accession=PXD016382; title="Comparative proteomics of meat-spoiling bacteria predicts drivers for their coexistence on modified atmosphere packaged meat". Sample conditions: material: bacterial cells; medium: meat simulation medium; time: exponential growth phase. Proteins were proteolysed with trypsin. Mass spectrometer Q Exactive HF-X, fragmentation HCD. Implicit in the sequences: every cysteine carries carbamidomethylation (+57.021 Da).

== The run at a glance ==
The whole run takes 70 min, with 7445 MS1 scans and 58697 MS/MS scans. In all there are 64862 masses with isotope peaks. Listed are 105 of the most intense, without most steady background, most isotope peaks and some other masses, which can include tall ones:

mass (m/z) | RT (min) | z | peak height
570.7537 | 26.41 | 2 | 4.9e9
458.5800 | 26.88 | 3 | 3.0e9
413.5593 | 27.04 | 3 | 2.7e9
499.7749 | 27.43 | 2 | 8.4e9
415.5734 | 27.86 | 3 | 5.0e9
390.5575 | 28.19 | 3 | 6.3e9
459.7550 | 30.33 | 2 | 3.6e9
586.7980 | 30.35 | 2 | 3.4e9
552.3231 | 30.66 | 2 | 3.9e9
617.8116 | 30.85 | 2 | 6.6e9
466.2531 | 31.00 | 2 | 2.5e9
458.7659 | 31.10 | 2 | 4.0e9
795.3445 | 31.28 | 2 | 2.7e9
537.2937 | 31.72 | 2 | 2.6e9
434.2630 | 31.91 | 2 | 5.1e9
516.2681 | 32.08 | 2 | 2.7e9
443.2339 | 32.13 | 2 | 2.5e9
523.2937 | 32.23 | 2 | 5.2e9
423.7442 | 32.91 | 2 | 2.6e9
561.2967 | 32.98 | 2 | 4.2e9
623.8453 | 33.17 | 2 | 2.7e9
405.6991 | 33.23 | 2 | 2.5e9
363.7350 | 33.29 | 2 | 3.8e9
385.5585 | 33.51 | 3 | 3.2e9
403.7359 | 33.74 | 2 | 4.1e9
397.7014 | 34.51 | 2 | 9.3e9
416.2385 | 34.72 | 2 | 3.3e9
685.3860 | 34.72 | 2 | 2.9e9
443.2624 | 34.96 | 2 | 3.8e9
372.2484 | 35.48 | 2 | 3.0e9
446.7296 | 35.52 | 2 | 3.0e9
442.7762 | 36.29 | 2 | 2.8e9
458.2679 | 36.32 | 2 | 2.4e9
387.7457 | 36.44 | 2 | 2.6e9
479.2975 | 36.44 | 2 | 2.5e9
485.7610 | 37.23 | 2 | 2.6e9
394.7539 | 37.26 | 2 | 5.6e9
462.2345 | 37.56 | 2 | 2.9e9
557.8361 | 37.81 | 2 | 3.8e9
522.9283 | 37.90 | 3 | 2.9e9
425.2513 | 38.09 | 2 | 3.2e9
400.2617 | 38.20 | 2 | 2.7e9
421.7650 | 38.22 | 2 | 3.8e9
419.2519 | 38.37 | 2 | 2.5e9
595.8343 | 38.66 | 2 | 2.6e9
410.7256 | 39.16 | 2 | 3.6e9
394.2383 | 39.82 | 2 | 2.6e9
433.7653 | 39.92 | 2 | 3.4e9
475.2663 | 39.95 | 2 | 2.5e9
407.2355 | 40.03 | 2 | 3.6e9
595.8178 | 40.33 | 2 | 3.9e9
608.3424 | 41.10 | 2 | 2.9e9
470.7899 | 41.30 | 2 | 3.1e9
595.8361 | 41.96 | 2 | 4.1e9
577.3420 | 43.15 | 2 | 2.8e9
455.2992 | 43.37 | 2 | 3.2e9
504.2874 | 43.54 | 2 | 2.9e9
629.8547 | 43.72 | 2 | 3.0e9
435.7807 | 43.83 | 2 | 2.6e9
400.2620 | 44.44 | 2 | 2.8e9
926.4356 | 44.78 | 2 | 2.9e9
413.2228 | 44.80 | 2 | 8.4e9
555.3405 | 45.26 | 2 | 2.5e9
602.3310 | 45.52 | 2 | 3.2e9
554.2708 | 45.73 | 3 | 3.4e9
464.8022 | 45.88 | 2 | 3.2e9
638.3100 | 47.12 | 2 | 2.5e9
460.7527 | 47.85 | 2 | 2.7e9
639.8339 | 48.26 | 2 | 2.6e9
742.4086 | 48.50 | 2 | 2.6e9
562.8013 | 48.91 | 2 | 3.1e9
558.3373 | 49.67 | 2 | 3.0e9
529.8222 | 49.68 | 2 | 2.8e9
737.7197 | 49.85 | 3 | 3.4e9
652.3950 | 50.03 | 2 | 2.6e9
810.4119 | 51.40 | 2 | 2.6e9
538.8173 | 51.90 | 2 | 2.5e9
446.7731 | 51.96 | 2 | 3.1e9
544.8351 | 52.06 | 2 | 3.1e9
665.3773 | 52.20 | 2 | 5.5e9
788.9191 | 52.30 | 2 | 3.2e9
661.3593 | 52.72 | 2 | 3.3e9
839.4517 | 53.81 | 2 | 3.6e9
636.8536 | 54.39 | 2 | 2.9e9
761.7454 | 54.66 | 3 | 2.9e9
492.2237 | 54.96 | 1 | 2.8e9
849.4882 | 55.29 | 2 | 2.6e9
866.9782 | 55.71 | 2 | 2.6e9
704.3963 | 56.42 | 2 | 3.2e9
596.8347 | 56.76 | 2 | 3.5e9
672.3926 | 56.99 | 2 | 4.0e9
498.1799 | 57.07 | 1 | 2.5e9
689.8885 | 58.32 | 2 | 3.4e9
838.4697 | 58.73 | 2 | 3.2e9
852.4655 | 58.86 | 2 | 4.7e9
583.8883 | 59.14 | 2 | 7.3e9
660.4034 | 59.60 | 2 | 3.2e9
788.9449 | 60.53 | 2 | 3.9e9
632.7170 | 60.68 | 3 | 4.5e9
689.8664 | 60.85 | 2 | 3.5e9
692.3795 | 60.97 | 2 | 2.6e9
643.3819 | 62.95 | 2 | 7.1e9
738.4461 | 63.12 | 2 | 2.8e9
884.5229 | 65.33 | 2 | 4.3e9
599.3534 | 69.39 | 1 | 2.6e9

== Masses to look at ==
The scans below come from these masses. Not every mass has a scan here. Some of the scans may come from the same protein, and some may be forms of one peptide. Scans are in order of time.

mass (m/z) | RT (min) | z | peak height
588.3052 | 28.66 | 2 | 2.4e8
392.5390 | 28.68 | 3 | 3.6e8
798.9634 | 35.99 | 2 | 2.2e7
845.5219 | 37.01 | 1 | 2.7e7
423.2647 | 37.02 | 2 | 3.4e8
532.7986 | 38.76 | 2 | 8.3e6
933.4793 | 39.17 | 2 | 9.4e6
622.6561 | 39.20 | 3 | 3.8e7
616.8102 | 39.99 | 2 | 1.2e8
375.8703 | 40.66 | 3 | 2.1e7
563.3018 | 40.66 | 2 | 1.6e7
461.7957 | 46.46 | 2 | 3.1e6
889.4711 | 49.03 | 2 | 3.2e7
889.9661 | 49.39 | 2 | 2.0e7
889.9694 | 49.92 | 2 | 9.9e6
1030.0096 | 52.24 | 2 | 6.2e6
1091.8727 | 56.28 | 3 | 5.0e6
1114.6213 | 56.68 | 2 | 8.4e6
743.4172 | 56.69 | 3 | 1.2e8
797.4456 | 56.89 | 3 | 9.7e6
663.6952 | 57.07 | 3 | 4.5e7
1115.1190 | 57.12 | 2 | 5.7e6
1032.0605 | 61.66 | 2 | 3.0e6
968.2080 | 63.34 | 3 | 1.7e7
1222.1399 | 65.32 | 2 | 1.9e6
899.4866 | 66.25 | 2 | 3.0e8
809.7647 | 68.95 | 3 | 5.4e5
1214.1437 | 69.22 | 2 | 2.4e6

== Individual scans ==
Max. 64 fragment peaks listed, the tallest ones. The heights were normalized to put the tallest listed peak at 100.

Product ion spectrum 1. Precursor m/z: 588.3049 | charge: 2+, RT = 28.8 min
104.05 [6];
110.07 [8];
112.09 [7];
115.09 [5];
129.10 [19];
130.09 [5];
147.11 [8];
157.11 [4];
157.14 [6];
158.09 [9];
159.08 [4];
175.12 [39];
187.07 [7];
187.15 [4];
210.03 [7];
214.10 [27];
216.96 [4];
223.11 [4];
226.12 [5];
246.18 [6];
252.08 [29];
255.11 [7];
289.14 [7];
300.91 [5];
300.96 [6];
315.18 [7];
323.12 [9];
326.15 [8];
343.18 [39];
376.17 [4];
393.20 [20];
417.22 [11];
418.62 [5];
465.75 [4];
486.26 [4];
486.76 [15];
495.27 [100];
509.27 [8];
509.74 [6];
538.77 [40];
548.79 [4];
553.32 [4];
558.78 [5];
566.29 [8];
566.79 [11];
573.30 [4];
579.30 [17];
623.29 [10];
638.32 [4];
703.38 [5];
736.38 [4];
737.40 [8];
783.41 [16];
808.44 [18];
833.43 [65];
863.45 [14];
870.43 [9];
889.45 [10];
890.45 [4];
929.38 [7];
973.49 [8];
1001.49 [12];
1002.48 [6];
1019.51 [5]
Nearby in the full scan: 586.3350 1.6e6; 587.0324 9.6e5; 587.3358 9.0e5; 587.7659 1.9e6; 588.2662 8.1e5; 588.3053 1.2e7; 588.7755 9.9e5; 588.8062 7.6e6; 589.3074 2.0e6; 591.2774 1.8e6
Match: ADRPITESMR
Conf.: firm
From: CTP synthase (pyrG, A0A1D2JY35)
Annotation: 104.05 is immonium M | 112.09 is immonium R-NH3 | 157.11 is y1-H2O | 158.09 is y1-NH3 | 159.08 is a2 | 175.12 is y1 | 187.07 is b2 | 289.14 is y2-NH3 | 315.18 is a3 | 326.15 is b3-NH3 | 343.18 is b3 | 376.17 is y3-NH3 | 393.20 is y3 | 417.22 is y7²⁺ | 486.26 is y8-H2O²⁺ | 486.76 is y8-NH3²⁺ | 495.27 is y8²⁺ | 553.32 is b5 | 579.30 is prec-H2O²⁺ | 623.29 is y5 | 736.38 is y6 | 783.41 is b7 | 833.43 is y7 | 973.49 is a9 | 1001.49 is b9

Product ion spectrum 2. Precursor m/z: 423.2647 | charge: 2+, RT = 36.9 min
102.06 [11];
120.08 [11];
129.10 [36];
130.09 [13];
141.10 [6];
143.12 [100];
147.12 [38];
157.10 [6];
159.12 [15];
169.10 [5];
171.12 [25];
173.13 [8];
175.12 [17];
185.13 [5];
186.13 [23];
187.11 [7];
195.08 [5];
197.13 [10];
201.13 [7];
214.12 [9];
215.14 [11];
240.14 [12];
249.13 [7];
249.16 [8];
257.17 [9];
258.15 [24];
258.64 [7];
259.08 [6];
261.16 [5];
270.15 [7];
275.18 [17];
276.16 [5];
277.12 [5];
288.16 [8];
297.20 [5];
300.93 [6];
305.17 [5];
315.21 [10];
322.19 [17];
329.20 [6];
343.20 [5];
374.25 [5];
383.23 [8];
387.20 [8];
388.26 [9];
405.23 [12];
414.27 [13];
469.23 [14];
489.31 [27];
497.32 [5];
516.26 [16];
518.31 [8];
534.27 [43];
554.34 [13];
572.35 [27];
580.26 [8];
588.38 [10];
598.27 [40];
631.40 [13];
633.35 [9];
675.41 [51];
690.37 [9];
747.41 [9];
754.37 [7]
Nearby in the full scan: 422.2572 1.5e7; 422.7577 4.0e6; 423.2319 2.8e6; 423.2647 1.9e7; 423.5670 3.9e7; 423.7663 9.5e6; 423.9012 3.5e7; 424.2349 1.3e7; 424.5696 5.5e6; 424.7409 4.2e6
Match: GLSVTIQK
Conf.: firm
From: CTP synthase (pyrG, A0A1D2JY35)
Annotation: 129.10 is y1-H2O | 130.09 is y1-NH3 | 143.12 is a2 | 147.12 is y1 | 171.12 is b2 | 240.14 is b3-H2O | 257.17 is y2-H2O | 258.15 is b3 | 270.15 is int. SVT-H2O | 275.18 is y2 | 288.16 is int. SVT | 329.20 is y6-H2O²⁺ | 343.20 is int. TIQ | 388.26 is y3 | 489.31 is y4 | 588.38 is y5 | 675.41 is y6
Apparently also in the isolation window: KSVVTGVEM(ox)FR (3+), giving 175.12 is y1 | 315.21 is b3 | 322.19 is y2 | 414.27 is b4 | 469.23 is y3 | 572.35 is b6 | 598.27 is y4 | 754.37 is y6

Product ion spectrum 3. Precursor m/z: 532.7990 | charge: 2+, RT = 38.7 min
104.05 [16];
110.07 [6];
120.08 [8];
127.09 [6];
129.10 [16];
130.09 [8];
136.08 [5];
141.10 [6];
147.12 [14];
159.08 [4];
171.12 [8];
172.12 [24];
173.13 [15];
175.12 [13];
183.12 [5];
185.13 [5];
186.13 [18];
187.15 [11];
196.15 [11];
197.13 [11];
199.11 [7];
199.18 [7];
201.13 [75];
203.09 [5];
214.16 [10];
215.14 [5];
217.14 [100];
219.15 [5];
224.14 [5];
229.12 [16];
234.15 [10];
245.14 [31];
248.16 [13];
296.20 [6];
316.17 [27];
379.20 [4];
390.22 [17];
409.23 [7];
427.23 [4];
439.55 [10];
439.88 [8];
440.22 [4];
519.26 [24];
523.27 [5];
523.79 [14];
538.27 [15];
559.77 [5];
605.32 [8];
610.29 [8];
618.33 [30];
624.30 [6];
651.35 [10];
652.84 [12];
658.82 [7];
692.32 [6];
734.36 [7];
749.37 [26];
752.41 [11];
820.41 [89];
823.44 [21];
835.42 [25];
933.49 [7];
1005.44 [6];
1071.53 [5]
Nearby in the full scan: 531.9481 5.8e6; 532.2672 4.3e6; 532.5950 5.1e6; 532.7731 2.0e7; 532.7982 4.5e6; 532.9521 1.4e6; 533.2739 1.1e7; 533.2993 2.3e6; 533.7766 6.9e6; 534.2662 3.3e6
Match: QLATIEYAR
Conf.: good
From: CTP synthase (pyrG, A0A1D2JY35)
Annotation: 136.08 is immonium Y | 175.12 is y1 | 214.16 is a2 | 224.14 is b2-H2O | 409.23 is y3 | 523.79 is prec-H2O²⁺ | 538.27 is y4 | 651.35 is y5 | 752.41 is y6 | 823.44 is y7

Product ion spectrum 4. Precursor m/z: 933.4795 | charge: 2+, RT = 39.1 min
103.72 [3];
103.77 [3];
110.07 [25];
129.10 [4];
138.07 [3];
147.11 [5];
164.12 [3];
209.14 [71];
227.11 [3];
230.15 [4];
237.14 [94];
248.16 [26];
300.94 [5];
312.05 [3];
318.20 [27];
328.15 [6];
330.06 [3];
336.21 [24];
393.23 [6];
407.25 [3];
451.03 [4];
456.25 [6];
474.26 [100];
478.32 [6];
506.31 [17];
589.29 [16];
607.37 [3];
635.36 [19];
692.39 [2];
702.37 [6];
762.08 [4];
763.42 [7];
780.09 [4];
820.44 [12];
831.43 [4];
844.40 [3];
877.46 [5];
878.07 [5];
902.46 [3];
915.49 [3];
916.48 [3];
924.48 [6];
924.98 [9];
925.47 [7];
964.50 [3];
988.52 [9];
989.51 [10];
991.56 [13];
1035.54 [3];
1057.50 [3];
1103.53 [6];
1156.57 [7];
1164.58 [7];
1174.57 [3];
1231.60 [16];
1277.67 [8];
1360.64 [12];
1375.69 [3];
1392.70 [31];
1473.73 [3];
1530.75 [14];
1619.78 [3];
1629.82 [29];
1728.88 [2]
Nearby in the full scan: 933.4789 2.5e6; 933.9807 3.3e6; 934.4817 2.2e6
Match: HVVGLEGANSAEIDPETK
Conf.: firm
From: CTP synthase (pyrG, A0A1D2JY35)
Annotation: 110.07 is immonium H | 129.10 is y1-H2O | 147.11 is y1 | 209.14 is a2 | 227.11 is int. PE | 230.15 is y2-H2O | 237.14 is b2 | 248.16 is y2 | 318.20 is b3-H2O | 328.15 is int. PET | 336.21 is b3 | 393.23 is b4 | 456.25 is y4-H2O | 474.26 is y4 | 478.32 is a5 | 506.31 is b5 | 589.29 is y5 | 607.37 is a6 | 635.36 is b6 | 692.39 is b7 | 702.37 is y6 | 763.42 is b8 | 831.43 is y7 | 877.46 is b9 | 902.46 is y8 | 924.48 is prec-H2O²⁺ | 924.98 is prec-H2O²⁺ M+1 | 964.50 is b10 | 1035.54 is b11 | 1103.53 is y10 | 1156.57 is y11-H2O | 1164.58 is b12 | 1174.57 is y11 | 1231.60 is y12 | 1277.67 is b13 | 1360.64 is y13 | 1392.70 is b14 | 1473.73 is y14 | 1530.75 is y15 | 1629.82 is y16 | 1728.88 is y17

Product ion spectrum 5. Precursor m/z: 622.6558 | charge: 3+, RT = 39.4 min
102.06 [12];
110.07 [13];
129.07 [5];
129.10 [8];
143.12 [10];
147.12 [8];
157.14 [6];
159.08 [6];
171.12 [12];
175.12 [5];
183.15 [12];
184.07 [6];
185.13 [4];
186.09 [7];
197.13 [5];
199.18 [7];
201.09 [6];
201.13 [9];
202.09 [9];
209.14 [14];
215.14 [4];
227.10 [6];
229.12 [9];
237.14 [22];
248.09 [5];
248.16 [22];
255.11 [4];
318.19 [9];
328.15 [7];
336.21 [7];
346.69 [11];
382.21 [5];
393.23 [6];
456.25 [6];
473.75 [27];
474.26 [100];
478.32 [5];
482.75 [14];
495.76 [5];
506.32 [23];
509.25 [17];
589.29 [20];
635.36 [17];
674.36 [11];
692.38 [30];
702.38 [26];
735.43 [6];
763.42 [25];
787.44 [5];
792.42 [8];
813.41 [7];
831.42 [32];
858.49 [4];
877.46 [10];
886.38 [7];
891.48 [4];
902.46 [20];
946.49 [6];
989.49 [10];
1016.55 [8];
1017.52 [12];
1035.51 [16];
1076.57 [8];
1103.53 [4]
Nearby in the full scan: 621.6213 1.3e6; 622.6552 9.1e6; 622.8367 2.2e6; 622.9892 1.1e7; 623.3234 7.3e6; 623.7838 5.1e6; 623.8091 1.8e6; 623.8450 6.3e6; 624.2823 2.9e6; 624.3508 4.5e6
The same neutral mass as scan 4, at another charge and at about the same time. Shared peaks include scan 4's y1, y2, y4, y5, y6, y7, y8 and y10.
Match: HVVGLEGANSAEIDPETK
Conf.: firm
From: CTP synthase (pyrG, A0A1D2JY35)
Annotation: 102.06 is immonium E | 110.07 is immonium H | 129.07 is int. GA | 129.10 is y1-H2O | 143.12 is int. GL-CO | 147.12 is y1 | 159.08 is int. SA | 171.12 is int. GL | 184.07 is int. NS-H2O | 186.09 is int. AN | 201.09 is int. AE | 202.09 is int. NS | 209.14 is a2 | 227.10 is int. PE | 229.12 is y4-NH3²⁺ | 237.14 is b2 | 248.16 is y2 | 328.15 is int. PET | 336.21 is b3 | 346.69 is b7²⁺ | 382.21 is b8²⁺ | 393.23 is b4 | 456.25 is y4-H2O | 473.75 is b10-H2O²⁺ | 474.26 is y4 | 478.32 is a5 | 482.75 is b10²⁺ | 506.32 is b5 | 589.29 is y5 | 635.36 is b6 | 692.38 is b7 | 702.38 is y6 | 735.43 is a8 | 763.42 is b8 | 813.41 is y7-H2O | 831.42 is y7 | 877.46 is b9 | 902.46 is y8 | 946.49 is b10-H2O | 989.49 is y9 | 1103.53 is y10

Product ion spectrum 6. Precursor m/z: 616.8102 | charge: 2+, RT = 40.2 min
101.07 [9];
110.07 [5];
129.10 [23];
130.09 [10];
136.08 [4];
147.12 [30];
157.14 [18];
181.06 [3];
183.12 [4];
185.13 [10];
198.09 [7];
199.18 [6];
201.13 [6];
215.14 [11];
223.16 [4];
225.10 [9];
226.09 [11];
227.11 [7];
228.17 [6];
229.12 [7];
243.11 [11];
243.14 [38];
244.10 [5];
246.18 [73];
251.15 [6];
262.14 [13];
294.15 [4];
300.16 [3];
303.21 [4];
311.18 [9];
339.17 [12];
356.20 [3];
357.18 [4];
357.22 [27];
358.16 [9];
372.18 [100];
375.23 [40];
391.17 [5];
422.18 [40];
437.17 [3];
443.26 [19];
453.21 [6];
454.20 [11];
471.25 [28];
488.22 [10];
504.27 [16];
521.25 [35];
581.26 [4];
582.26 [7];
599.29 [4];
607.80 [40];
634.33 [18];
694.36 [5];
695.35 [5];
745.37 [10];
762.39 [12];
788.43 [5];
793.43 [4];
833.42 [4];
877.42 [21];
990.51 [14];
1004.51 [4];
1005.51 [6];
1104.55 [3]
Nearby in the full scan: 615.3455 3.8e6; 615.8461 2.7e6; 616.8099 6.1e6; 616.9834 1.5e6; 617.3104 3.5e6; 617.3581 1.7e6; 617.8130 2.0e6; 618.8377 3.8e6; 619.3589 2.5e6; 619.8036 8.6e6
Match: QNLDQIVCDK
Conf.: firm
From: CTP synthase (pyrG, A0A1D2JY35)
Annotation: 101.07 is a1 | 129.10 is y1-H2O | 130.09 is y1-NH3 | 147.12 is y1 | 225.10 is b2-H2O | 226.09 is b2-NH3 | 243.11 is b2 | 262.14 is y2 | 339.17 is b3-NH3 | 356.20 is b3 | 357.18 is int. LDQ | 422.18 is y3 | 453.21 is b4-H2O | 454.20 is b4-NH3 | 521.25 is y4 | 582.26 is b5-NH3 | 599.29 is b5 | 607.80 is prec-H2O²⁺ | 634.33 is y5 | 694.36 is b6-H2O | 695.35 is b6-NH3 | 745.37 is y6-NH3 | 762.39 is y6 | 793.43 is b7-H2O | 877.42 is y7 | 990.51 is y8 | 1104.55 is y9

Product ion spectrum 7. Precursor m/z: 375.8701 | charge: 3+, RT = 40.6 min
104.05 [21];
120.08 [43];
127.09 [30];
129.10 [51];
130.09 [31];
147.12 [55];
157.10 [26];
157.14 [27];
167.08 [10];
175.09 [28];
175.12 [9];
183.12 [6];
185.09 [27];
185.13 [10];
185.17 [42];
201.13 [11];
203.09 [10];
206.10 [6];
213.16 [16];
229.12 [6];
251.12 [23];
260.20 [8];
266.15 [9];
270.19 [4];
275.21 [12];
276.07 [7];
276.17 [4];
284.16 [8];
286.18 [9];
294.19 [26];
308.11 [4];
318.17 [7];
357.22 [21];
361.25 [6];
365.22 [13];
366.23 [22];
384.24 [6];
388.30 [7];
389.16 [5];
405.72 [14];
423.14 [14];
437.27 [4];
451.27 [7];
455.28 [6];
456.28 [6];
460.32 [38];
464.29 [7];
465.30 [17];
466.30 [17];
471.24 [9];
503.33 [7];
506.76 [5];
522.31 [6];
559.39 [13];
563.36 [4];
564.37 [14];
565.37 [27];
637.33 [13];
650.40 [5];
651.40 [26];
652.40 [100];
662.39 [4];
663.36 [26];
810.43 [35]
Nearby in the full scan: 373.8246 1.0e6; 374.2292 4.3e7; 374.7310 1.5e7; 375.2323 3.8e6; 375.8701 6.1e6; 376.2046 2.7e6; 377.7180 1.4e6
Match: LAMFCDIKK
Conf.: firm
From: CTP synthase (pyrG, A0A1D2JY35)
Annotation: 104.05 is immonium M | 120.08 is immonium F | 129.10 is y1-H2O | 130.09 is y1-NH3 | 147.12 is y1 | 157.14 is a2 | 185.13 is b2 | 275.21 is y2 | 357.22 is int. DIK | 388.30 is y3 | 389.16 is int. CDI | 405.72 is y6²⁺ | 423.14 is int. FCD | 471.24 is y7²⁺ | 503.33 is y4 | 506.76 is y8²⁺ | 663.36 is y5 | 810.43 is y6

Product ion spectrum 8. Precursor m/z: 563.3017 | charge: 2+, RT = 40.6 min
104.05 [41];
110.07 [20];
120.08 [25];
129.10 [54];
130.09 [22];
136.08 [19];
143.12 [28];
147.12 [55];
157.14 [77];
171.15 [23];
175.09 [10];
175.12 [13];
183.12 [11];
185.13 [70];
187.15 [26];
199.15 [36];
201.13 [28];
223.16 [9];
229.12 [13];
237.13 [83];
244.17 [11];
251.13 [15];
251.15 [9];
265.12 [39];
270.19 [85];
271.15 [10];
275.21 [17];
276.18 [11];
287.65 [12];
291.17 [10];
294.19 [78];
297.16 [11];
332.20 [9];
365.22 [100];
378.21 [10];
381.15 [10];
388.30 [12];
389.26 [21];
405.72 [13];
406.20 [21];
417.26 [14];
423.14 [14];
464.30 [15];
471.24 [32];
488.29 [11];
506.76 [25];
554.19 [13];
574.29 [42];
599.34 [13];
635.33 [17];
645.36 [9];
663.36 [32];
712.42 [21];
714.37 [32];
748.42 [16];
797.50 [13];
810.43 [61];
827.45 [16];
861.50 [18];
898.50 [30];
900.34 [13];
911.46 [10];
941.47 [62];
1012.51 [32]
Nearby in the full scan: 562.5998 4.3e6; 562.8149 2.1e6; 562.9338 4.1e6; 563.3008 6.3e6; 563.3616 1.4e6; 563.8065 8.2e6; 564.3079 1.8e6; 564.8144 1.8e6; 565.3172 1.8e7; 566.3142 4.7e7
Same neutral mass as scan 7, in a different charge state and at about the same time. The peaks in common include that scan's y1, y2, y3, y5, y6, y6²⁺, y7²⁺ and y8²⁺.
Match: LAMFCDIKK
Conf.: firm
From: CTP synthase (pyrG, A0A1D2JY35)
Annotation: 104.05 is immonium M | 120.08 is immonium F | 129.10 is y1-H2O | 130.09 is y1-NH3 | 147.12 is y1 | 157.14 is a2 | 185.13 is b2 | 275.21 is y2 | 388.30 is y3 | 405.72 is y6²⁺ | 423.14 is int. FCD | 471.24 is y7²⁺ | 506.76 is y8²⁺ | 554.19 is int. MFCD | 663.36 is y5 | 810.43 is y6 | 941.47 is y7 | 1012.51 is y8

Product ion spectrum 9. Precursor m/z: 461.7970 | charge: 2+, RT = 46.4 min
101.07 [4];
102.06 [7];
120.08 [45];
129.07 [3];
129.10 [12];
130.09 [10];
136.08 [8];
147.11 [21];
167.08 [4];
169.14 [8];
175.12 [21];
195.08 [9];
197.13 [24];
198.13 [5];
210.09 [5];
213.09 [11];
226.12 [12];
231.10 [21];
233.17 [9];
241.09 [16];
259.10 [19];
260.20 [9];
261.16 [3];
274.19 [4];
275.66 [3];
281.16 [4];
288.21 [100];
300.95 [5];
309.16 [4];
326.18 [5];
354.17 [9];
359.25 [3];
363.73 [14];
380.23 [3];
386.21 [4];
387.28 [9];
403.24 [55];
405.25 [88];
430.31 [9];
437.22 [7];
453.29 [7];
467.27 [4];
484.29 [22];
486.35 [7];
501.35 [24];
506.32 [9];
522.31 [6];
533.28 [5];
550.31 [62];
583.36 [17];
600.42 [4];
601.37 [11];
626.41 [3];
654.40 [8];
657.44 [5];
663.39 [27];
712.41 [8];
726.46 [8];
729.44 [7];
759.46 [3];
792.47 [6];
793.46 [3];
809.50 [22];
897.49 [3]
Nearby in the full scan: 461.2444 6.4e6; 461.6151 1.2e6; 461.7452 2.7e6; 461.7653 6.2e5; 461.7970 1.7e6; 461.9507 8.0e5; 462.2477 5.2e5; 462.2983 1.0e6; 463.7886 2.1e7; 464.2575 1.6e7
Match: IGELHILK
Conf.: fair
From: Inositol 2-dehydrogenase (iolG, A0AAW9K411, Carnobacterium maltaromaticum), if the peptide is right
Annotation: 102.06 is immonium E | 129.10 is y1-H2O | 130.09 is y1-NH3 | 147.11 is y1 | 260.20 is y2 | 275.66 is b5²⁺ | 405.25 is y7²⁺ | 437.22 is int. GELH | 453.29 is prec-NH3²⁺ | 522.31 is a5 | 550.31 is b5 | 663.39 is b6 | 792.47 is y7-NH3 | 809.50 is y7

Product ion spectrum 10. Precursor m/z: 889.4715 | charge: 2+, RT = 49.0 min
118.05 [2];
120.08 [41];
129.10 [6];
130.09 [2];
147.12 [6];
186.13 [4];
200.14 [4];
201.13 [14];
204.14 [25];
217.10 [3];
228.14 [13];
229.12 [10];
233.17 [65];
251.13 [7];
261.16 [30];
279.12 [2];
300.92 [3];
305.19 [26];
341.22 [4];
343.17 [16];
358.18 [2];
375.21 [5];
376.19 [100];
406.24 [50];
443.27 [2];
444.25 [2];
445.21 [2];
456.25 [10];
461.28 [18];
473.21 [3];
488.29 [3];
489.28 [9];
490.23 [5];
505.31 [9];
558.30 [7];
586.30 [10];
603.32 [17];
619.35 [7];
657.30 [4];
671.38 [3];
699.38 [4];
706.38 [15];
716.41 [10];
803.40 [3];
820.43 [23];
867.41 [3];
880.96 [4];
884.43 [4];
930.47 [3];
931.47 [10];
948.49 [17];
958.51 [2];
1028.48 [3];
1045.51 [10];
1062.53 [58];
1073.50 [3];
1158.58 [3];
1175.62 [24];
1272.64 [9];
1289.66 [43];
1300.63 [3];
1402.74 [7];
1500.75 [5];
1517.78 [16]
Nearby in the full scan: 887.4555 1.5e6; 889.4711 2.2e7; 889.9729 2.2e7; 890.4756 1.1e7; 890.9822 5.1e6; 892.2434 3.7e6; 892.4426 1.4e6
Match: FIDINLNQNSNVTTGK
Conf.: firm
From: CTP synthase (pyrG, A0A1D2JY35)
Annotation: 120.08 is immonium F | 129.10 is y1-H2O | 130.09 is y1-NH3 | 147.12 is y1 | 186.13 is y2-H2O | 200.14 is int. IN-CO | 201.13 is int. VT | 204.14 is y2 | 228.14 is int. IN | 229.12 is int. ID | 233.17 is a2 | 261.16 is b2 | 305.19 is y3 | 341.22 is int. INL | 343.17 is int. DIN | 358.18 is b3-H2O | 376.19 is b3 | 406.24 is y4 | 456.25 is int. IDIN | 461.28 is a4 | 489.28 is b4 | 505.31 is y5 | 586.30 is b5-NH3 | 603.32 is b5 | 619.35 is y6 | 699.38 is b6-NH3 | 706.38 is y7 | 716.41 is b6 | 803.40 is y8-NH3 | 820.43 is y8 | 880.96 is prec-NH3²⁺ | 930.47 is y9-H2O | 931.47 is y9-NH3 | 948.49 is y9 | 958.51 is b8 | 1045.51 is y10-NH3 | 1062.53 is y10 | 1175.62 is y11 | 1272.64 is y12-NH3 | 1289.66 is y12 | 1402.74 is y13 | 1500.75 is y14-NH3 | 1517.78 is y14

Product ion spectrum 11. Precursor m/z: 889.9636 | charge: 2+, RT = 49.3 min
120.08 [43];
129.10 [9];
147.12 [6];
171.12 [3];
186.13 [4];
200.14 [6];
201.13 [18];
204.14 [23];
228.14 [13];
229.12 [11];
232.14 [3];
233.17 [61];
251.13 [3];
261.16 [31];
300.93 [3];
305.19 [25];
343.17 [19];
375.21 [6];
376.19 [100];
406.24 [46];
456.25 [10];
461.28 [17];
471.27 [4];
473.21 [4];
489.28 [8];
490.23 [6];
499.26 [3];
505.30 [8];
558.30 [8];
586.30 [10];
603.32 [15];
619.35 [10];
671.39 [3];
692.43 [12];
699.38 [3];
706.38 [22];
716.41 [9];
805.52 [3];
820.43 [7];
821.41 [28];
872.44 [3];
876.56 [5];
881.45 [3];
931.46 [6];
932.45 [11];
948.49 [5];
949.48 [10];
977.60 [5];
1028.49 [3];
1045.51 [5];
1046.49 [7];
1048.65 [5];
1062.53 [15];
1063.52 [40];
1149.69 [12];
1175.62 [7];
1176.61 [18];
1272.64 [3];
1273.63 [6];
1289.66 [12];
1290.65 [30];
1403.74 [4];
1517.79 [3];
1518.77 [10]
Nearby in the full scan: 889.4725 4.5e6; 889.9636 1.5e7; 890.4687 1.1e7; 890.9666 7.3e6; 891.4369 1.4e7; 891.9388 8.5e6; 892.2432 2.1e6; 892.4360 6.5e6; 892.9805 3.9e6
Against scan 10, the neutral mass is about 0.98 Da heavier. Recurring here: scan 10's b6, y1, y2, y3, y4, y5, y6 and y7. Moved by the same mass: that scan's y8 to 821.41, y9 to 949.48, y10 to 1063.52, y11 to 1176.61, y12 to 1290.65.
Match: FIDINLNQN(deam)SNVTTGK
Conf.: good
From: CTP synthase (pyrG, A0A1D2JY35)
Annotation: 120.08 is immonium F | 129.10 is y1-H2O | 147.12 is y1 | 186.13 is y2-H2O | 200.14 is int. IN-CO | 201.13 is int. VT | 204.14 is y2 | 228.14 is int. IN | 229.12 is int. ID | 233.17 is a2 | 261.16 is b2 | 305.19 is y3 | 343.17 is int. DIN | 376.19 is b3 | 406.24 is y4 | 456.25 is int. IDIN | 461.28 is a4 | 471.27 is b4-H2O | 489.28 is b4 | 505.30 is y5 | 586.30 is b5-NH3 | 603.32 is b5 | 619.35 is y6 | 699.38 is b6-NH3 | 706.38 is y7 | 716.41 is b6 | 821.41 is y8 | 881.45 is prec-NH3²⁺ | 931.46 is y9-H2O | 932.45 is y9-NH3 | 949.48 is y9 | 1045.51 is y10-H2O | 1046.49 is y10-NH3 | 1063.52 is y10 | 1176.61 is y11 | 1272.64 is y12-H2O | 1273.63 is y12-NH3 | 1290.65 is y12 | 1403.74 is y13 | 1518.77 is y14

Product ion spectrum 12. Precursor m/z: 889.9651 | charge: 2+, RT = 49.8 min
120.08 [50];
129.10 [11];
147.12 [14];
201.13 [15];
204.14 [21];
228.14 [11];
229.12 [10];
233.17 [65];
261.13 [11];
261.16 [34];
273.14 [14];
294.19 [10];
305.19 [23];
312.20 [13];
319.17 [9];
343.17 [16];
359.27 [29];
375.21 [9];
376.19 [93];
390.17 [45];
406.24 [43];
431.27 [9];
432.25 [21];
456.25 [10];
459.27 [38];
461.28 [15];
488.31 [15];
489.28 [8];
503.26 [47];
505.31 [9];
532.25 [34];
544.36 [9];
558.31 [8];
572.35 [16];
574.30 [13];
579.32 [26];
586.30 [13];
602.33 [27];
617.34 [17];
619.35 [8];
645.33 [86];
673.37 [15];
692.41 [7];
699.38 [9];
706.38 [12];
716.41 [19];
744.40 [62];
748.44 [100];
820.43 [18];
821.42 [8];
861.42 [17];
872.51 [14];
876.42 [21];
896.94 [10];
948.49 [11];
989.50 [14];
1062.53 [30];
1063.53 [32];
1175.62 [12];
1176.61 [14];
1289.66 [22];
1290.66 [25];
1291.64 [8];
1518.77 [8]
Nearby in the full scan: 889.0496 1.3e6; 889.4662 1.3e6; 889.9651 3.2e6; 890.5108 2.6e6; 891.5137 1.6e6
Same precursor as scan 11 and at about the same time. A modification may sit on another residue here, which would move the fragments between the two sites. Recurring here: scan 11's y3, y4, y5, y6, y7, y10, y12 and y14.
Match: FIDINLN(deam)QNSNVTTGK
Conf.: fair
Alternatives: FIDINLNQNSNVTTGK at M+1 - speculative; FIDIN(deam)LNQNSNVTTGK - speculative
From: CTP synthase (pyrG, A0A1D2JY35)
Annotation, taking the likeliest candidate: 120.08 is immonium F | 129.10 is y1-H2O | 147.12 is y1 | 204.14 is y2 | 233.17 is a2 | 261.16 is b2 | 305.19 is y3 | 343.17 is int. DIN | 376.19 is b3 | 406.24 is y4 | 456.25 is int. IDIN | 461.28 is a4 | 489.28 is b4 | 505.31 is y5 | 586.30 is b5-NH3 | 602.33 is y6-NH3 | 619.35 is y6 | 699.38 is b6-NH3 | 706.38 is y7 | 716.41 is b6 | 820.43 is y8 | 948.49 is y9 | 1063.53 is y10 | 1290.66 is y12 | 1518.77 is y14

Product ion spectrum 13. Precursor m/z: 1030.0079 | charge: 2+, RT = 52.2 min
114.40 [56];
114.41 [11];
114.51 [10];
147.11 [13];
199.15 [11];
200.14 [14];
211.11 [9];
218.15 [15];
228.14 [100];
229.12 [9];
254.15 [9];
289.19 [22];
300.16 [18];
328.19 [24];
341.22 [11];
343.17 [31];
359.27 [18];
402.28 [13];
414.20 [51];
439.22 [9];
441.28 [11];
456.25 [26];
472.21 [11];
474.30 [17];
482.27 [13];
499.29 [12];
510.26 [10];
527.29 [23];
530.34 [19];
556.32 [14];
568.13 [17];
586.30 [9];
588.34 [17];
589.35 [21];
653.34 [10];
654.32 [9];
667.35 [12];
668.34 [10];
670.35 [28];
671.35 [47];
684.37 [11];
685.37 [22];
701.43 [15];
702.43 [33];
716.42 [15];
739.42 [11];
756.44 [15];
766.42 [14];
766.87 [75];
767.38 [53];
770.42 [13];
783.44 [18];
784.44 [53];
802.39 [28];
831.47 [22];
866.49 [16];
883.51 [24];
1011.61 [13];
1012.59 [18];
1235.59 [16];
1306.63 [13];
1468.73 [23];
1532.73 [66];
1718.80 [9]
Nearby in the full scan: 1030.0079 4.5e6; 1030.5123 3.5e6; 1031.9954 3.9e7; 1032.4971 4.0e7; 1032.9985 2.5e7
Match: LNIDAPEANM(ox)EEWGALAAK
Conf.: firm
From: CTP synthase (pyrG, A0A1D2JY35)
Annotation: 147.11 is y1 | 200.14 is a2 | 211.11 is b2-NH3 | 218.15 is y2 | 228.14 is b2 | 289.19 is y3 | 300.16 is int. IDA | 341.22 is b3 | 343.17 is int. NID | 402.28 is y4 | 414.20 is int. NIDA | 439.22 is b4-NH3 | 456.25 is b4 | 499.29 is a5 | 510.26 is b5-NH3 | 527.29 is b5 | 530.34 is y6 | 716.42 is y7 | 766.87 is y14²⁺ | 802.39 is y15²⁺ | 1235.59 is y11 | 1306.63 is y12 | 1468.73 is y14-CH4SO | 1532.73 is y14 | 1718.80 is y16

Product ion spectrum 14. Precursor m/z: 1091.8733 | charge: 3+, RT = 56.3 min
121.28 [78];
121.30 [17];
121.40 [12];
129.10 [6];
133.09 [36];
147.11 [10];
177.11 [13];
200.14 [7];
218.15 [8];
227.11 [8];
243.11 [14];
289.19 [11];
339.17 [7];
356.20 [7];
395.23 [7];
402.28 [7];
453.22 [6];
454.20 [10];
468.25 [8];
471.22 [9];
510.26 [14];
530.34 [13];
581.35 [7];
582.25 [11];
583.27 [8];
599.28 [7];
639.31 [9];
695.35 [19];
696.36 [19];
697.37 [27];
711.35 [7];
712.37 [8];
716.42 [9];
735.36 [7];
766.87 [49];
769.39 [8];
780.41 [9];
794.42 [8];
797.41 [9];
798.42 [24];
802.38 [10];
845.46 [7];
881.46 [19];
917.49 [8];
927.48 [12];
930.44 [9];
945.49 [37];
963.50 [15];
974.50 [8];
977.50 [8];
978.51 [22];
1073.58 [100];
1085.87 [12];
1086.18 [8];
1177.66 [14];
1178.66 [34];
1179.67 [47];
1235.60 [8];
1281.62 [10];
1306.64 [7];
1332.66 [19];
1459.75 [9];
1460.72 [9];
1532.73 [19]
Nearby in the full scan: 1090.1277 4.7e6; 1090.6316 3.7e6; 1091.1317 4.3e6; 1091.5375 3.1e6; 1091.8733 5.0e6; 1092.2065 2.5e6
Match: QNLDQIVCDKLNIDAPEANM(ox)EEWGALAAK at M+1
Conf.: fair
Alternatives: QNLDQIVCDKLN(deam)IDAPEANM(ox)EEWGALAAK - speculative
From: CTP synthase (pyrG, A0A1D2JY35)
Annotation, taking the likeliest candidate: 129.10 is y1-H2O | 147.11 is y1 | 200.14 is y2-H2O | 218.15 is y2 | 243.11 is b2 | 289.19 is y3 | 339.17 is b3-NH3 | 356.20 is b3 | 402.28 is y4 | 453.22 is b4-H2O | 454.20 is b4-NH3 | 471.22 is b4 | 530.34 is y6 | 582.25 is b5-NH3 | 599.28 is b5 | 695.35 is b6-NH3 | 712.37 is b6 | 716.42 is y7 | 766.87 is y14²⁺ | 769.39 is b13-NH3²⁺ | 794.42 is b7-NH3 | 802.38 is y15²⁺ | 845.46 is y8 | 974.50 is y9 | 1085.87 is prec-NH3³⁺ | 1235.60 is y11 | 1306.64 is y12 | 1532.73 is y14

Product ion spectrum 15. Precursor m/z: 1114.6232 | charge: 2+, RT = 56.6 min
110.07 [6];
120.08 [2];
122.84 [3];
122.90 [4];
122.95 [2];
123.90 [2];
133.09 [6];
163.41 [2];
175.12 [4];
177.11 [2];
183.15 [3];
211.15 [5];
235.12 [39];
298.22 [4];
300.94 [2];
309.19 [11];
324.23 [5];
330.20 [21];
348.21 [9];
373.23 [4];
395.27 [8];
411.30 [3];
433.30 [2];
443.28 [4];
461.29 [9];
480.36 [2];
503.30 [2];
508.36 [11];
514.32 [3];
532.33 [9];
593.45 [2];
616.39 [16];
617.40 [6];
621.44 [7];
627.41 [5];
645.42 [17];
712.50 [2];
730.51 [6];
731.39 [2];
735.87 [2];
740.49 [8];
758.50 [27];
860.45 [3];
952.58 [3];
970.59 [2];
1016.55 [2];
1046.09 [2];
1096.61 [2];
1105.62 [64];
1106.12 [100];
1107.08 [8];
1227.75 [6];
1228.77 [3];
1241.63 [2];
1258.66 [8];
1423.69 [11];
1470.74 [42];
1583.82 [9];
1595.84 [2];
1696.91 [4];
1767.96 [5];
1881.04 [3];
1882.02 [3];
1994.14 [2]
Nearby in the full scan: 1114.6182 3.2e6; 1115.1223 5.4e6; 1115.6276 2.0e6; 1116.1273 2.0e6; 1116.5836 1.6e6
Match: HPIIALLPDQNGVEDLGGTLR
Conf.: firm
From: CTP synthase (pyrG, A0A1D2JY35)
Annotation: 110.07 is immonium H | 175.12 is y1 | 183.15 is int. PI-CO | 211.15 is int. PI | 235.12 is b2 | 298.22 is int. IIA | 324.23 is int. PII | 330.20 is b3-H2O | 348.21 is b3 | 395.27 is int. PIIA | 411.30 is int. IIAL | 433.30 is a4 | 443.28 is b4-H2O | 461.29 is b4 | 503.30 is y5 | 508.36 is int. PIIAL | 514.32 is b5-H2O | 532.33 is b5 | 616.39 is y6 | 621.44 is int. PIIALL | 627.41 is b6-H2O | 645.42 is b6 | 730.51 is a7 | 735.87 is y14²⁺ | 740.49 is b7-H2O | 758.50 is b7 | 860.45 is y8 | 952.58 is b9-H2O | 970.59 is b9 | 1016.55 is y10 | 1046.09 is y20²⁺ | 1105.62 is prec-H2O²⁺ | 1106.12 is prec-NH3²⁺ | 1241.63 is y12-NH3 | 1258.66 is y12 | 1470.74 is y14 | 1583.82 is y15 | 1595.84 is b15-NH3 | 1696.91 is y16 | 1767.96 is y17 | 1881.04 is y18 | 1994.14 is y19

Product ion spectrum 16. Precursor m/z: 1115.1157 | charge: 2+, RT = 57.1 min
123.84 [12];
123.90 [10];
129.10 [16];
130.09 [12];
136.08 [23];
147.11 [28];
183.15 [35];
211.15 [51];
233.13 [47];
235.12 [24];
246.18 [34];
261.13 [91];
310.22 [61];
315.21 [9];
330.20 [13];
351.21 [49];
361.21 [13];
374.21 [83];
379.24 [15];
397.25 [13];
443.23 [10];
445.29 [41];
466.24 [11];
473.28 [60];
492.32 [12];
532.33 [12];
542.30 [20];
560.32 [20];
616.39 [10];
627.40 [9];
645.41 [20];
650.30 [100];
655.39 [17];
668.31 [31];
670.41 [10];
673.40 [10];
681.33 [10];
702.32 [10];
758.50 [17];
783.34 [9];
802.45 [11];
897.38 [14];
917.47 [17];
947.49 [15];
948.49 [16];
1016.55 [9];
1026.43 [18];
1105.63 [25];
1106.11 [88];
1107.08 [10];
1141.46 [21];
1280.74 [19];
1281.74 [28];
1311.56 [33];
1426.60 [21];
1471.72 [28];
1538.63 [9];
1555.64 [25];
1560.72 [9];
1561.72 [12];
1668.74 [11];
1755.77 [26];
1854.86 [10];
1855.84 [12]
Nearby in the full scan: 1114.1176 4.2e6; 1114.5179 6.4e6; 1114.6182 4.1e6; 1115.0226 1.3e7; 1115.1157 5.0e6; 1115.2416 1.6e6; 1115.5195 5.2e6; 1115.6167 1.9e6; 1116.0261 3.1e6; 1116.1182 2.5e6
Against scan 15, this peptide measures about 0.99 Da heavier. The peaks in common include that scan's b2, b5, b7, y6 and y10. Moved by the same mass: that scan's y14 to 1471.72.
Match: HPIIALLPDQN(deam)GVEDLGGTLR
Conf.: fair
Alternatives: HPIIALLPDQ(deam)NGVEDLGGTLR - speculative
From: CTP synthase (pyrG, A0A1D2JY35)
Annotation, taking the likeliest candidate: 235.12 is b2 | 330.20 is b3-H2O | 532.33 is b5 | 616.39 is y6 | 627.40 is b6-H2O | 758.50 is b7 | 1016.55 is y10 | 1106.11 is prec-H2O²⁺ | 1471.72 is y14

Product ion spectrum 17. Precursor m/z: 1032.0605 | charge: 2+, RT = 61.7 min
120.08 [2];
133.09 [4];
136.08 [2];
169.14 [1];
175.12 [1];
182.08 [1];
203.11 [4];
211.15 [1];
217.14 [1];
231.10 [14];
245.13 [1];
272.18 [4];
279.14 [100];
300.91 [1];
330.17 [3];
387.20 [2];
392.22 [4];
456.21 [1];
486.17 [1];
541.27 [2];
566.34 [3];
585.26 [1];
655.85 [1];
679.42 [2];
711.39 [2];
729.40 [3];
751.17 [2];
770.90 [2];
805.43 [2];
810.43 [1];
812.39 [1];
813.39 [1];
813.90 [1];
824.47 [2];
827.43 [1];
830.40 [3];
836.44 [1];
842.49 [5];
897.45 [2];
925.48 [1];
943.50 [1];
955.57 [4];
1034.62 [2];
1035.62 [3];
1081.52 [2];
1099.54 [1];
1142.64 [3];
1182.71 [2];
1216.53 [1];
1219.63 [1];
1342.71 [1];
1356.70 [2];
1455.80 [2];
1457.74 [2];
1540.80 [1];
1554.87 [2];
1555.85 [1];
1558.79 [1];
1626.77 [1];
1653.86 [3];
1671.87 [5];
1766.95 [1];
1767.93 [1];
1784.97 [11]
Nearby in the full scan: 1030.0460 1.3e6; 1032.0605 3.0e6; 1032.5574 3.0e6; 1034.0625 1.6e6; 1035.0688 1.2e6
Match: TEVGSENILYLHTTLIPY
Conf.: firm
From: CTP synthase (pyrG, A0A1D2JY35)
Annotation: 136.08 is immonium Y | 182.08 is y1 | 203.11 is a2 | 211.15 is int. IP | 231.10 is b2 | 279.14 is y2 | 330.17 is b3 | 387.20 is b4 | 392.22 is y3 | 456.21 is b5-H2O | 585.26 is b6-H2O | 770.90 is b14-H2O²⁺ | 812.39 is b8-H2O | 813.39 is b8-NH3 | 827.43 is b15-H2O²⁺ | 830.40 is b8 | 836.44 is b15²⁺ | 925.48 is b9-H2O | 943.50 is b9 | 1219.63 is b11 | 1356.70 is b12 | 1457.74 is b13 | 1540.80 is b14-H2O | 1558.79 is b14 | 1653.86 is b15-H2O | 1671.87 is b15 | 1766.95 is b16-H2O | 1767.93 is b16-NH3 | 1784.97 is b16

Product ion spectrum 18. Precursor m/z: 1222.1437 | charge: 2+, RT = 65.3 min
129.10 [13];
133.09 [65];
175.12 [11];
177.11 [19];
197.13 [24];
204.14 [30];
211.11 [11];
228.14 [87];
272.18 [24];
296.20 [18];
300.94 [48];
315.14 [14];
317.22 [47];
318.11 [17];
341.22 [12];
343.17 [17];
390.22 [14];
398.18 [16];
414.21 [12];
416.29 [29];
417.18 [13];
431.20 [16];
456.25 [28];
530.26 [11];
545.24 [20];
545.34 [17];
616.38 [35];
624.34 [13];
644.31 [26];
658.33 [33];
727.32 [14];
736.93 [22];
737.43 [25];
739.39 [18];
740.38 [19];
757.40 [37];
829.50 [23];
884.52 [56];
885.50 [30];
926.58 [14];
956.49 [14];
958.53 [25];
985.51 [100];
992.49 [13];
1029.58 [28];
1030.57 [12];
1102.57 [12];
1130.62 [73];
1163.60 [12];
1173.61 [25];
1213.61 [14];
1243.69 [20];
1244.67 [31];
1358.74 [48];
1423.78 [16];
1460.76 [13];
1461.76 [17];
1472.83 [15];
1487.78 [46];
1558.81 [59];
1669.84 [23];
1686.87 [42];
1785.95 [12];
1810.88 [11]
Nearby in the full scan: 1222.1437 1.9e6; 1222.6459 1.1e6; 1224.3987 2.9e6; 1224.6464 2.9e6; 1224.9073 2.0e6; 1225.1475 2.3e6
Match: INIDW(ox)VQAEDITAENVAEVLGK
Conf.: good
From: CTP synthase (pyrG, A0A1D2JY35)
Annotation: 129.10 is y1-H2O | 204.14 is y2 | 211.11 is b2-NH3 | 228.14 is b2 | 315.14 is int. AEN | 317.22 is y3 | 318.11 is int. DW(ox) | 341.22 is b3 | 343.17 is int. NID | 416.29 is y4 | 417.18 is int. DW(ox)V | 431.20 is int. IDW(ox) | 456.25 is b4 | 545.24 is int. NIDW(ox) | 545.34 is y5 | 616.38 is y6 | 658.33 is b5 | 739.39 is b6-H2O | 740.38 is b6-NH3 | 757.40 is b6 | 956.49 is b8 | 958.53 is y9 | 985.51 is y18-H2O²⁺ | 1029.58 is y10 | 1130.62 is y11 | 1243.69 is y12 | 1358.74 is y13 | 1487.78 is y14 | 1558.81 is y15 | 1669.84 is y16-NH3 | 1686.87 is y16 | 1785.95 is y17 | 1810.88 is b16-NH3

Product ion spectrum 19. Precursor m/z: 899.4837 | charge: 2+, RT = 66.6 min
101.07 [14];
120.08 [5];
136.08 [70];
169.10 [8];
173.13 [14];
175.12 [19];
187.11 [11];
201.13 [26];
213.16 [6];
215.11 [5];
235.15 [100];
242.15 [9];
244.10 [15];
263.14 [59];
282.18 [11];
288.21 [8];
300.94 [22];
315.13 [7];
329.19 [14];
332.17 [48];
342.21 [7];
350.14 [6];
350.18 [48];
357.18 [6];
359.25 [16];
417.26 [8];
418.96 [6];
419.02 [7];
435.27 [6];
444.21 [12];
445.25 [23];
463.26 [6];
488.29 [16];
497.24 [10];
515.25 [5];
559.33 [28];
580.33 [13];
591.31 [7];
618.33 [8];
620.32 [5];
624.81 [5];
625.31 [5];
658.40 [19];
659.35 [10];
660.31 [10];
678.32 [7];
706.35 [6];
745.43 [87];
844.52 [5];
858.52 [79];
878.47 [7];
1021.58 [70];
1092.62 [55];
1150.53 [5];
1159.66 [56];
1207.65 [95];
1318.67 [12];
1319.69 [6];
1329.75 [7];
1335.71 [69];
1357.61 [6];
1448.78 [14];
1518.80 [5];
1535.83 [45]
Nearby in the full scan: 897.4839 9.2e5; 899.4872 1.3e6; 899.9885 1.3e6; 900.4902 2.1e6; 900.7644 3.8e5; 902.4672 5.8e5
Match: YVSLQDAYLSVAEALR
Conf.: firm
From: CTP synthase (pyrG, A0A1D2JY35)
Annotation: 101.07 is immonium Q | 136.08 is immonium Y | 169.10 is int. VS-H2O | 173.13 is int. SL-CO | 175.12 is y1 | 187.11 is int. VS | 201.13 is int. SL | 235.15 is a2 | 242.15 is int. LQ | 244.10 is int. QD | 263.14 is b2 | 288.21 is y2 | 315.13 is int. QDA | 329.19 is int. SLQ | 332.17 is b3-H2O | 350.14 is int. DAY | 350.18 is b3 | 357.18 is int. LQD | 359.25 is y3 | 435.27 is a4 | 444.21 is int. SLQD | 445.25 is b4-H2O | 463.26 is b4 | 488.29 is y4 | 559.33 is y5 | 658.40 is y6 | 659.35 is y12-H2O²⁺ | 706.35 is b6 | 745.43 is y7 | 858.52 is y8 | 1021.58 is y9 | 1092.62 is y10 | 1207.65 is y11 | 1318.67 is y12-NH3 | 1335.71 is y12 | 1448.78 is y13 | 1518.80 is y14-NH3 | 1535.83 is y14

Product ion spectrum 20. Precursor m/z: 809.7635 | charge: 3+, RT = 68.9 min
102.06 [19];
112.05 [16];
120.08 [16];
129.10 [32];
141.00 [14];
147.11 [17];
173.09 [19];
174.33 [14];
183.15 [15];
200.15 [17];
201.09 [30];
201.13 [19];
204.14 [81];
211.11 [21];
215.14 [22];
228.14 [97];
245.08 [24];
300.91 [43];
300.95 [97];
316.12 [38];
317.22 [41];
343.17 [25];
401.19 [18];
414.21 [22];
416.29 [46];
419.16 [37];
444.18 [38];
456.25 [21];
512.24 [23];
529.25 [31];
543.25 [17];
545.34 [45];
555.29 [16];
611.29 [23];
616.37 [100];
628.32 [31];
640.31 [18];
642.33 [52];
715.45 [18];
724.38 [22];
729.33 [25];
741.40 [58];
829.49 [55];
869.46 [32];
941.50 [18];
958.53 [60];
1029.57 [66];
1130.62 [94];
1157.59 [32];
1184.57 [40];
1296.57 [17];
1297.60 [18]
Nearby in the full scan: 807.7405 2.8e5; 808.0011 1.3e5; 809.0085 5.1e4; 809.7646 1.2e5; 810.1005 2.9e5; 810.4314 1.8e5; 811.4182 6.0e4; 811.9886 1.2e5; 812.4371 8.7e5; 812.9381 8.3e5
Against scan 18, this peptide measures about 16.00 Da lighter. Shared peaks include scan 18's y2, y3, y4, y5, y6, y9, y10 and y11. Moved by the same mass: that scan's b5 to 642.33, b6 to 741.40.
Match: INIDWVQAEDITAENVAEVLGK
Conf.: firm
From: CTP synthase (pyrG, A0A1D2JY35)
Annotation: 102.06 is immonium E | 129.10 is y1-H2O | 147.11 is y1 | 173.09 is int. TA | 200.15 is a2 | 201.09 is int. AE | 204.14 is y2 | 211.11 is b2-NH3 | 215.14 is int. IT | 228.14 is b2 | 245.08 is int. ED | 316.12 is int. AED | 317.22 is y3 | 343.17 is int. NID | 401.19 is int. DWV | 416.29 is y4 | 444.18 is int. QAED | 456.25 is b4 | 545.34 is y5 | 616.37 is y6 | 642.33 is b5 | 715.45 is y7 | 724.38 is b6-NH3 | 741.40 is b6 | 829.49 is y8 | 869.46 is b7 | 941.50 is y9-NH3 | 958.53 is y9 | 1029.57 is y10 | 1130.62 is y11 | 1157.59 is y21²⁺ | 1184.57 is b10

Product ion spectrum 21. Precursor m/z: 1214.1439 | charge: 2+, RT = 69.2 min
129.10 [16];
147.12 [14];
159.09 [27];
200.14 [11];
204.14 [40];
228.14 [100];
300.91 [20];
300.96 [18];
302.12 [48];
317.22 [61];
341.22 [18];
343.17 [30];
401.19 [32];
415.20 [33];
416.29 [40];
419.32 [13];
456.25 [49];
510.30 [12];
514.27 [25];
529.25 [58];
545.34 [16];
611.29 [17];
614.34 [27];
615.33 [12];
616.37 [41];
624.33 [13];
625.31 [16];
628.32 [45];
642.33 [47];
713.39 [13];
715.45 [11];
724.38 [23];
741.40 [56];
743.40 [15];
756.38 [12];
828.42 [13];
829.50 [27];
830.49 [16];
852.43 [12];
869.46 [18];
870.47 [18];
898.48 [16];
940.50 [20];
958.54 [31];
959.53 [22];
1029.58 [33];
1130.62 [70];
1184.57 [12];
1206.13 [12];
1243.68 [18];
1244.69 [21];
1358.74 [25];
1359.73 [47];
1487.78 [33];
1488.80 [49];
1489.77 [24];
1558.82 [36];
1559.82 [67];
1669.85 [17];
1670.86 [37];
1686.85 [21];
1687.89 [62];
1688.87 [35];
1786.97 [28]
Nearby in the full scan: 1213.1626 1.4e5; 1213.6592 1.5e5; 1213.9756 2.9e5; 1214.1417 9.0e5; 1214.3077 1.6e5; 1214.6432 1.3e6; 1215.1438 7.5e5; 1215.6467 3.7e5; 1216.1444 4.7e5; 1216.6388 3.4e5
Same neutral mass as scan 20, in a different charge state and at about the same time. The peaks in common include scan 20's y4, y5, y6, y7, y8, y9, y10 and y11.
Match: INIDWVQAEDITAENVAEVLGK
Conf.: firm
From: CTP synthase (pyrG, A0A1D2JY35)
Annotation: 129.10 is y1-H2O | 147.12 is y1 | 159.09 is immonium W | 200.14 is a2 | 204.14 is y2 | 228.14 is b2 | 302.12 is int. DW | 317.22 is y3 | 341.22 is b3 | 343.17 is int. NID | 401.19 is int. DWV | 415.20 is int. IDW | 416.29 is y4 | 456.25 is b4 | 514.27 is int. IDWV | 529.25 is int. NIDW | 545.34 is y5 | 616.37 is y6 | 624.33 is b5-H2O | 625.31 is b5-NH3 | 642.33 is b5 | 715.45 is y7 | 724.38 is b6-NH3 | 741.40 is b6 | 829.50 is y8 | 852.43 is b7-NH3 | 869.46 is b7 | 870.47 is b7 M+1 | 940.50 is b8 | 958.54 is y9 | 1029.58 is y10 | 1130.62 is y11 | 1184.57 is b10 | 1358.74 is y13 | 1487.78 is y14 | 1488.80 is y14 M+1 | 1558.82 is y15 | 1559.82 is y15 M+1 | 1669.85 is y16-NH3 | 1686.85 is y16

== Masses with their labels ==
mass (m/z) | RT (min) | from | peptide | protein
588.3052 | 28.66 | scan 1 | ADRPITESMR | pyrG
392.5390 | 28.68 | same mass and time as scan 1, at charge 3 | ADRPITESMR | pyrG
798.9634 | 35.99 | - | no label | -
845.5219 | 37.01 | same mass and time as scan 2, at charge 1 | GLSVTIQK | pyrG
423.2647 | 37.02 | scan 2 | GLSVTIQK | pyrG
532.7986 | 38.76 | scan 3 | QLATIEYAR | pyrG
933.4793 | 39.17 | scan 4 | HVVGLEGANSAEIDPETK | pyrG
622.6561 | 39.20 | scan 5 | HVVGLEGANSAEIDPETK | pyrG
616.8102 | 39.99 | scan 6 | QNLDQIVCDK | pyrG
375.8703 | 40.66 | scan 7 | LAMFCDIKK | pyrG
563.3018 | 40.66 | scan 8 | LAMFCDIKK | pyrG
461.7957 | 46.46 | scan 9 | IGELHILK (uncertain) | iolG, if the peptide is right
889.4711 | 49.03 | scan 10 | FIDINLNQNSNVTTGK | pyrG
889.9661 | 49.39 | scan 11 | FIDINLNQN(deam)SNVTTGK | pyrG
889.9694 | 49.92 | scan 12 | FIDINLN(deam)QNSNVTTGK (modification uncertain) | pyrG
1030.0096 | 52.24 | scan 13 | LNIDAPEANM(ox)EEWGALAAK | pyrG
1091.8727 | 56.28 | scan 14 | QNLDQIVCDKLNIDAPEANM(ox)EEWGALAAK at M+1 (uncertain) | pyrG
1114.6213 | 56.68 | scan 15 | HPIIALLPDQNGVEDLGGTLR | pyrG
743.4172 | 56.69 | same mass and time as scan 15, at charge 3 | HPIIALLPDQNGVEDLGGTLR | pyrG
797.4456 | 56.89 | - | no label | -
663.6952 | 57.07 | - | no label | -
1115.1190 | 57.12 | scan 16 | HPIIALLPDQN(deam)GVEDLGGTLR (site uncertain) | pyrG
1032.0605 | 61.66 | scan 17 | TEVGSENILYLHTTLIPY | pyrG
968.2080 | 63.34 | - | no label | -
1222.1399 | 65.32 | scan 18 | INIDW(ox)VQAEDITAENVAEVLGK | pyrG
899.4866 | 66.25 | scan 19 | YVSLQDAYLSVAEALR | pyrG
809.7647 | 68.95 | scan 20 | INIDWVQAEDITAENVAEVLGK | pyrG
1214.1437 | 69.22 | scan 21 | INIDWVQAEDITAENVAEVLGK | pyrG

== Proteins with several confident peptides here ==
- Scans 1, 2, 3, 4, 5, 6, 7, 8, 10, 11, 12, 13, 14, 15, 16, 17, 18, 19, 20 and 21: 13 peptides of CTP synthase (pyrG, A0A1D2JY35). These scans cover residues 32-39, 78-93, 163-180, 213-222, 225-233, 255-283, 299-314, 324-345 and 385-432 of its 533 residues.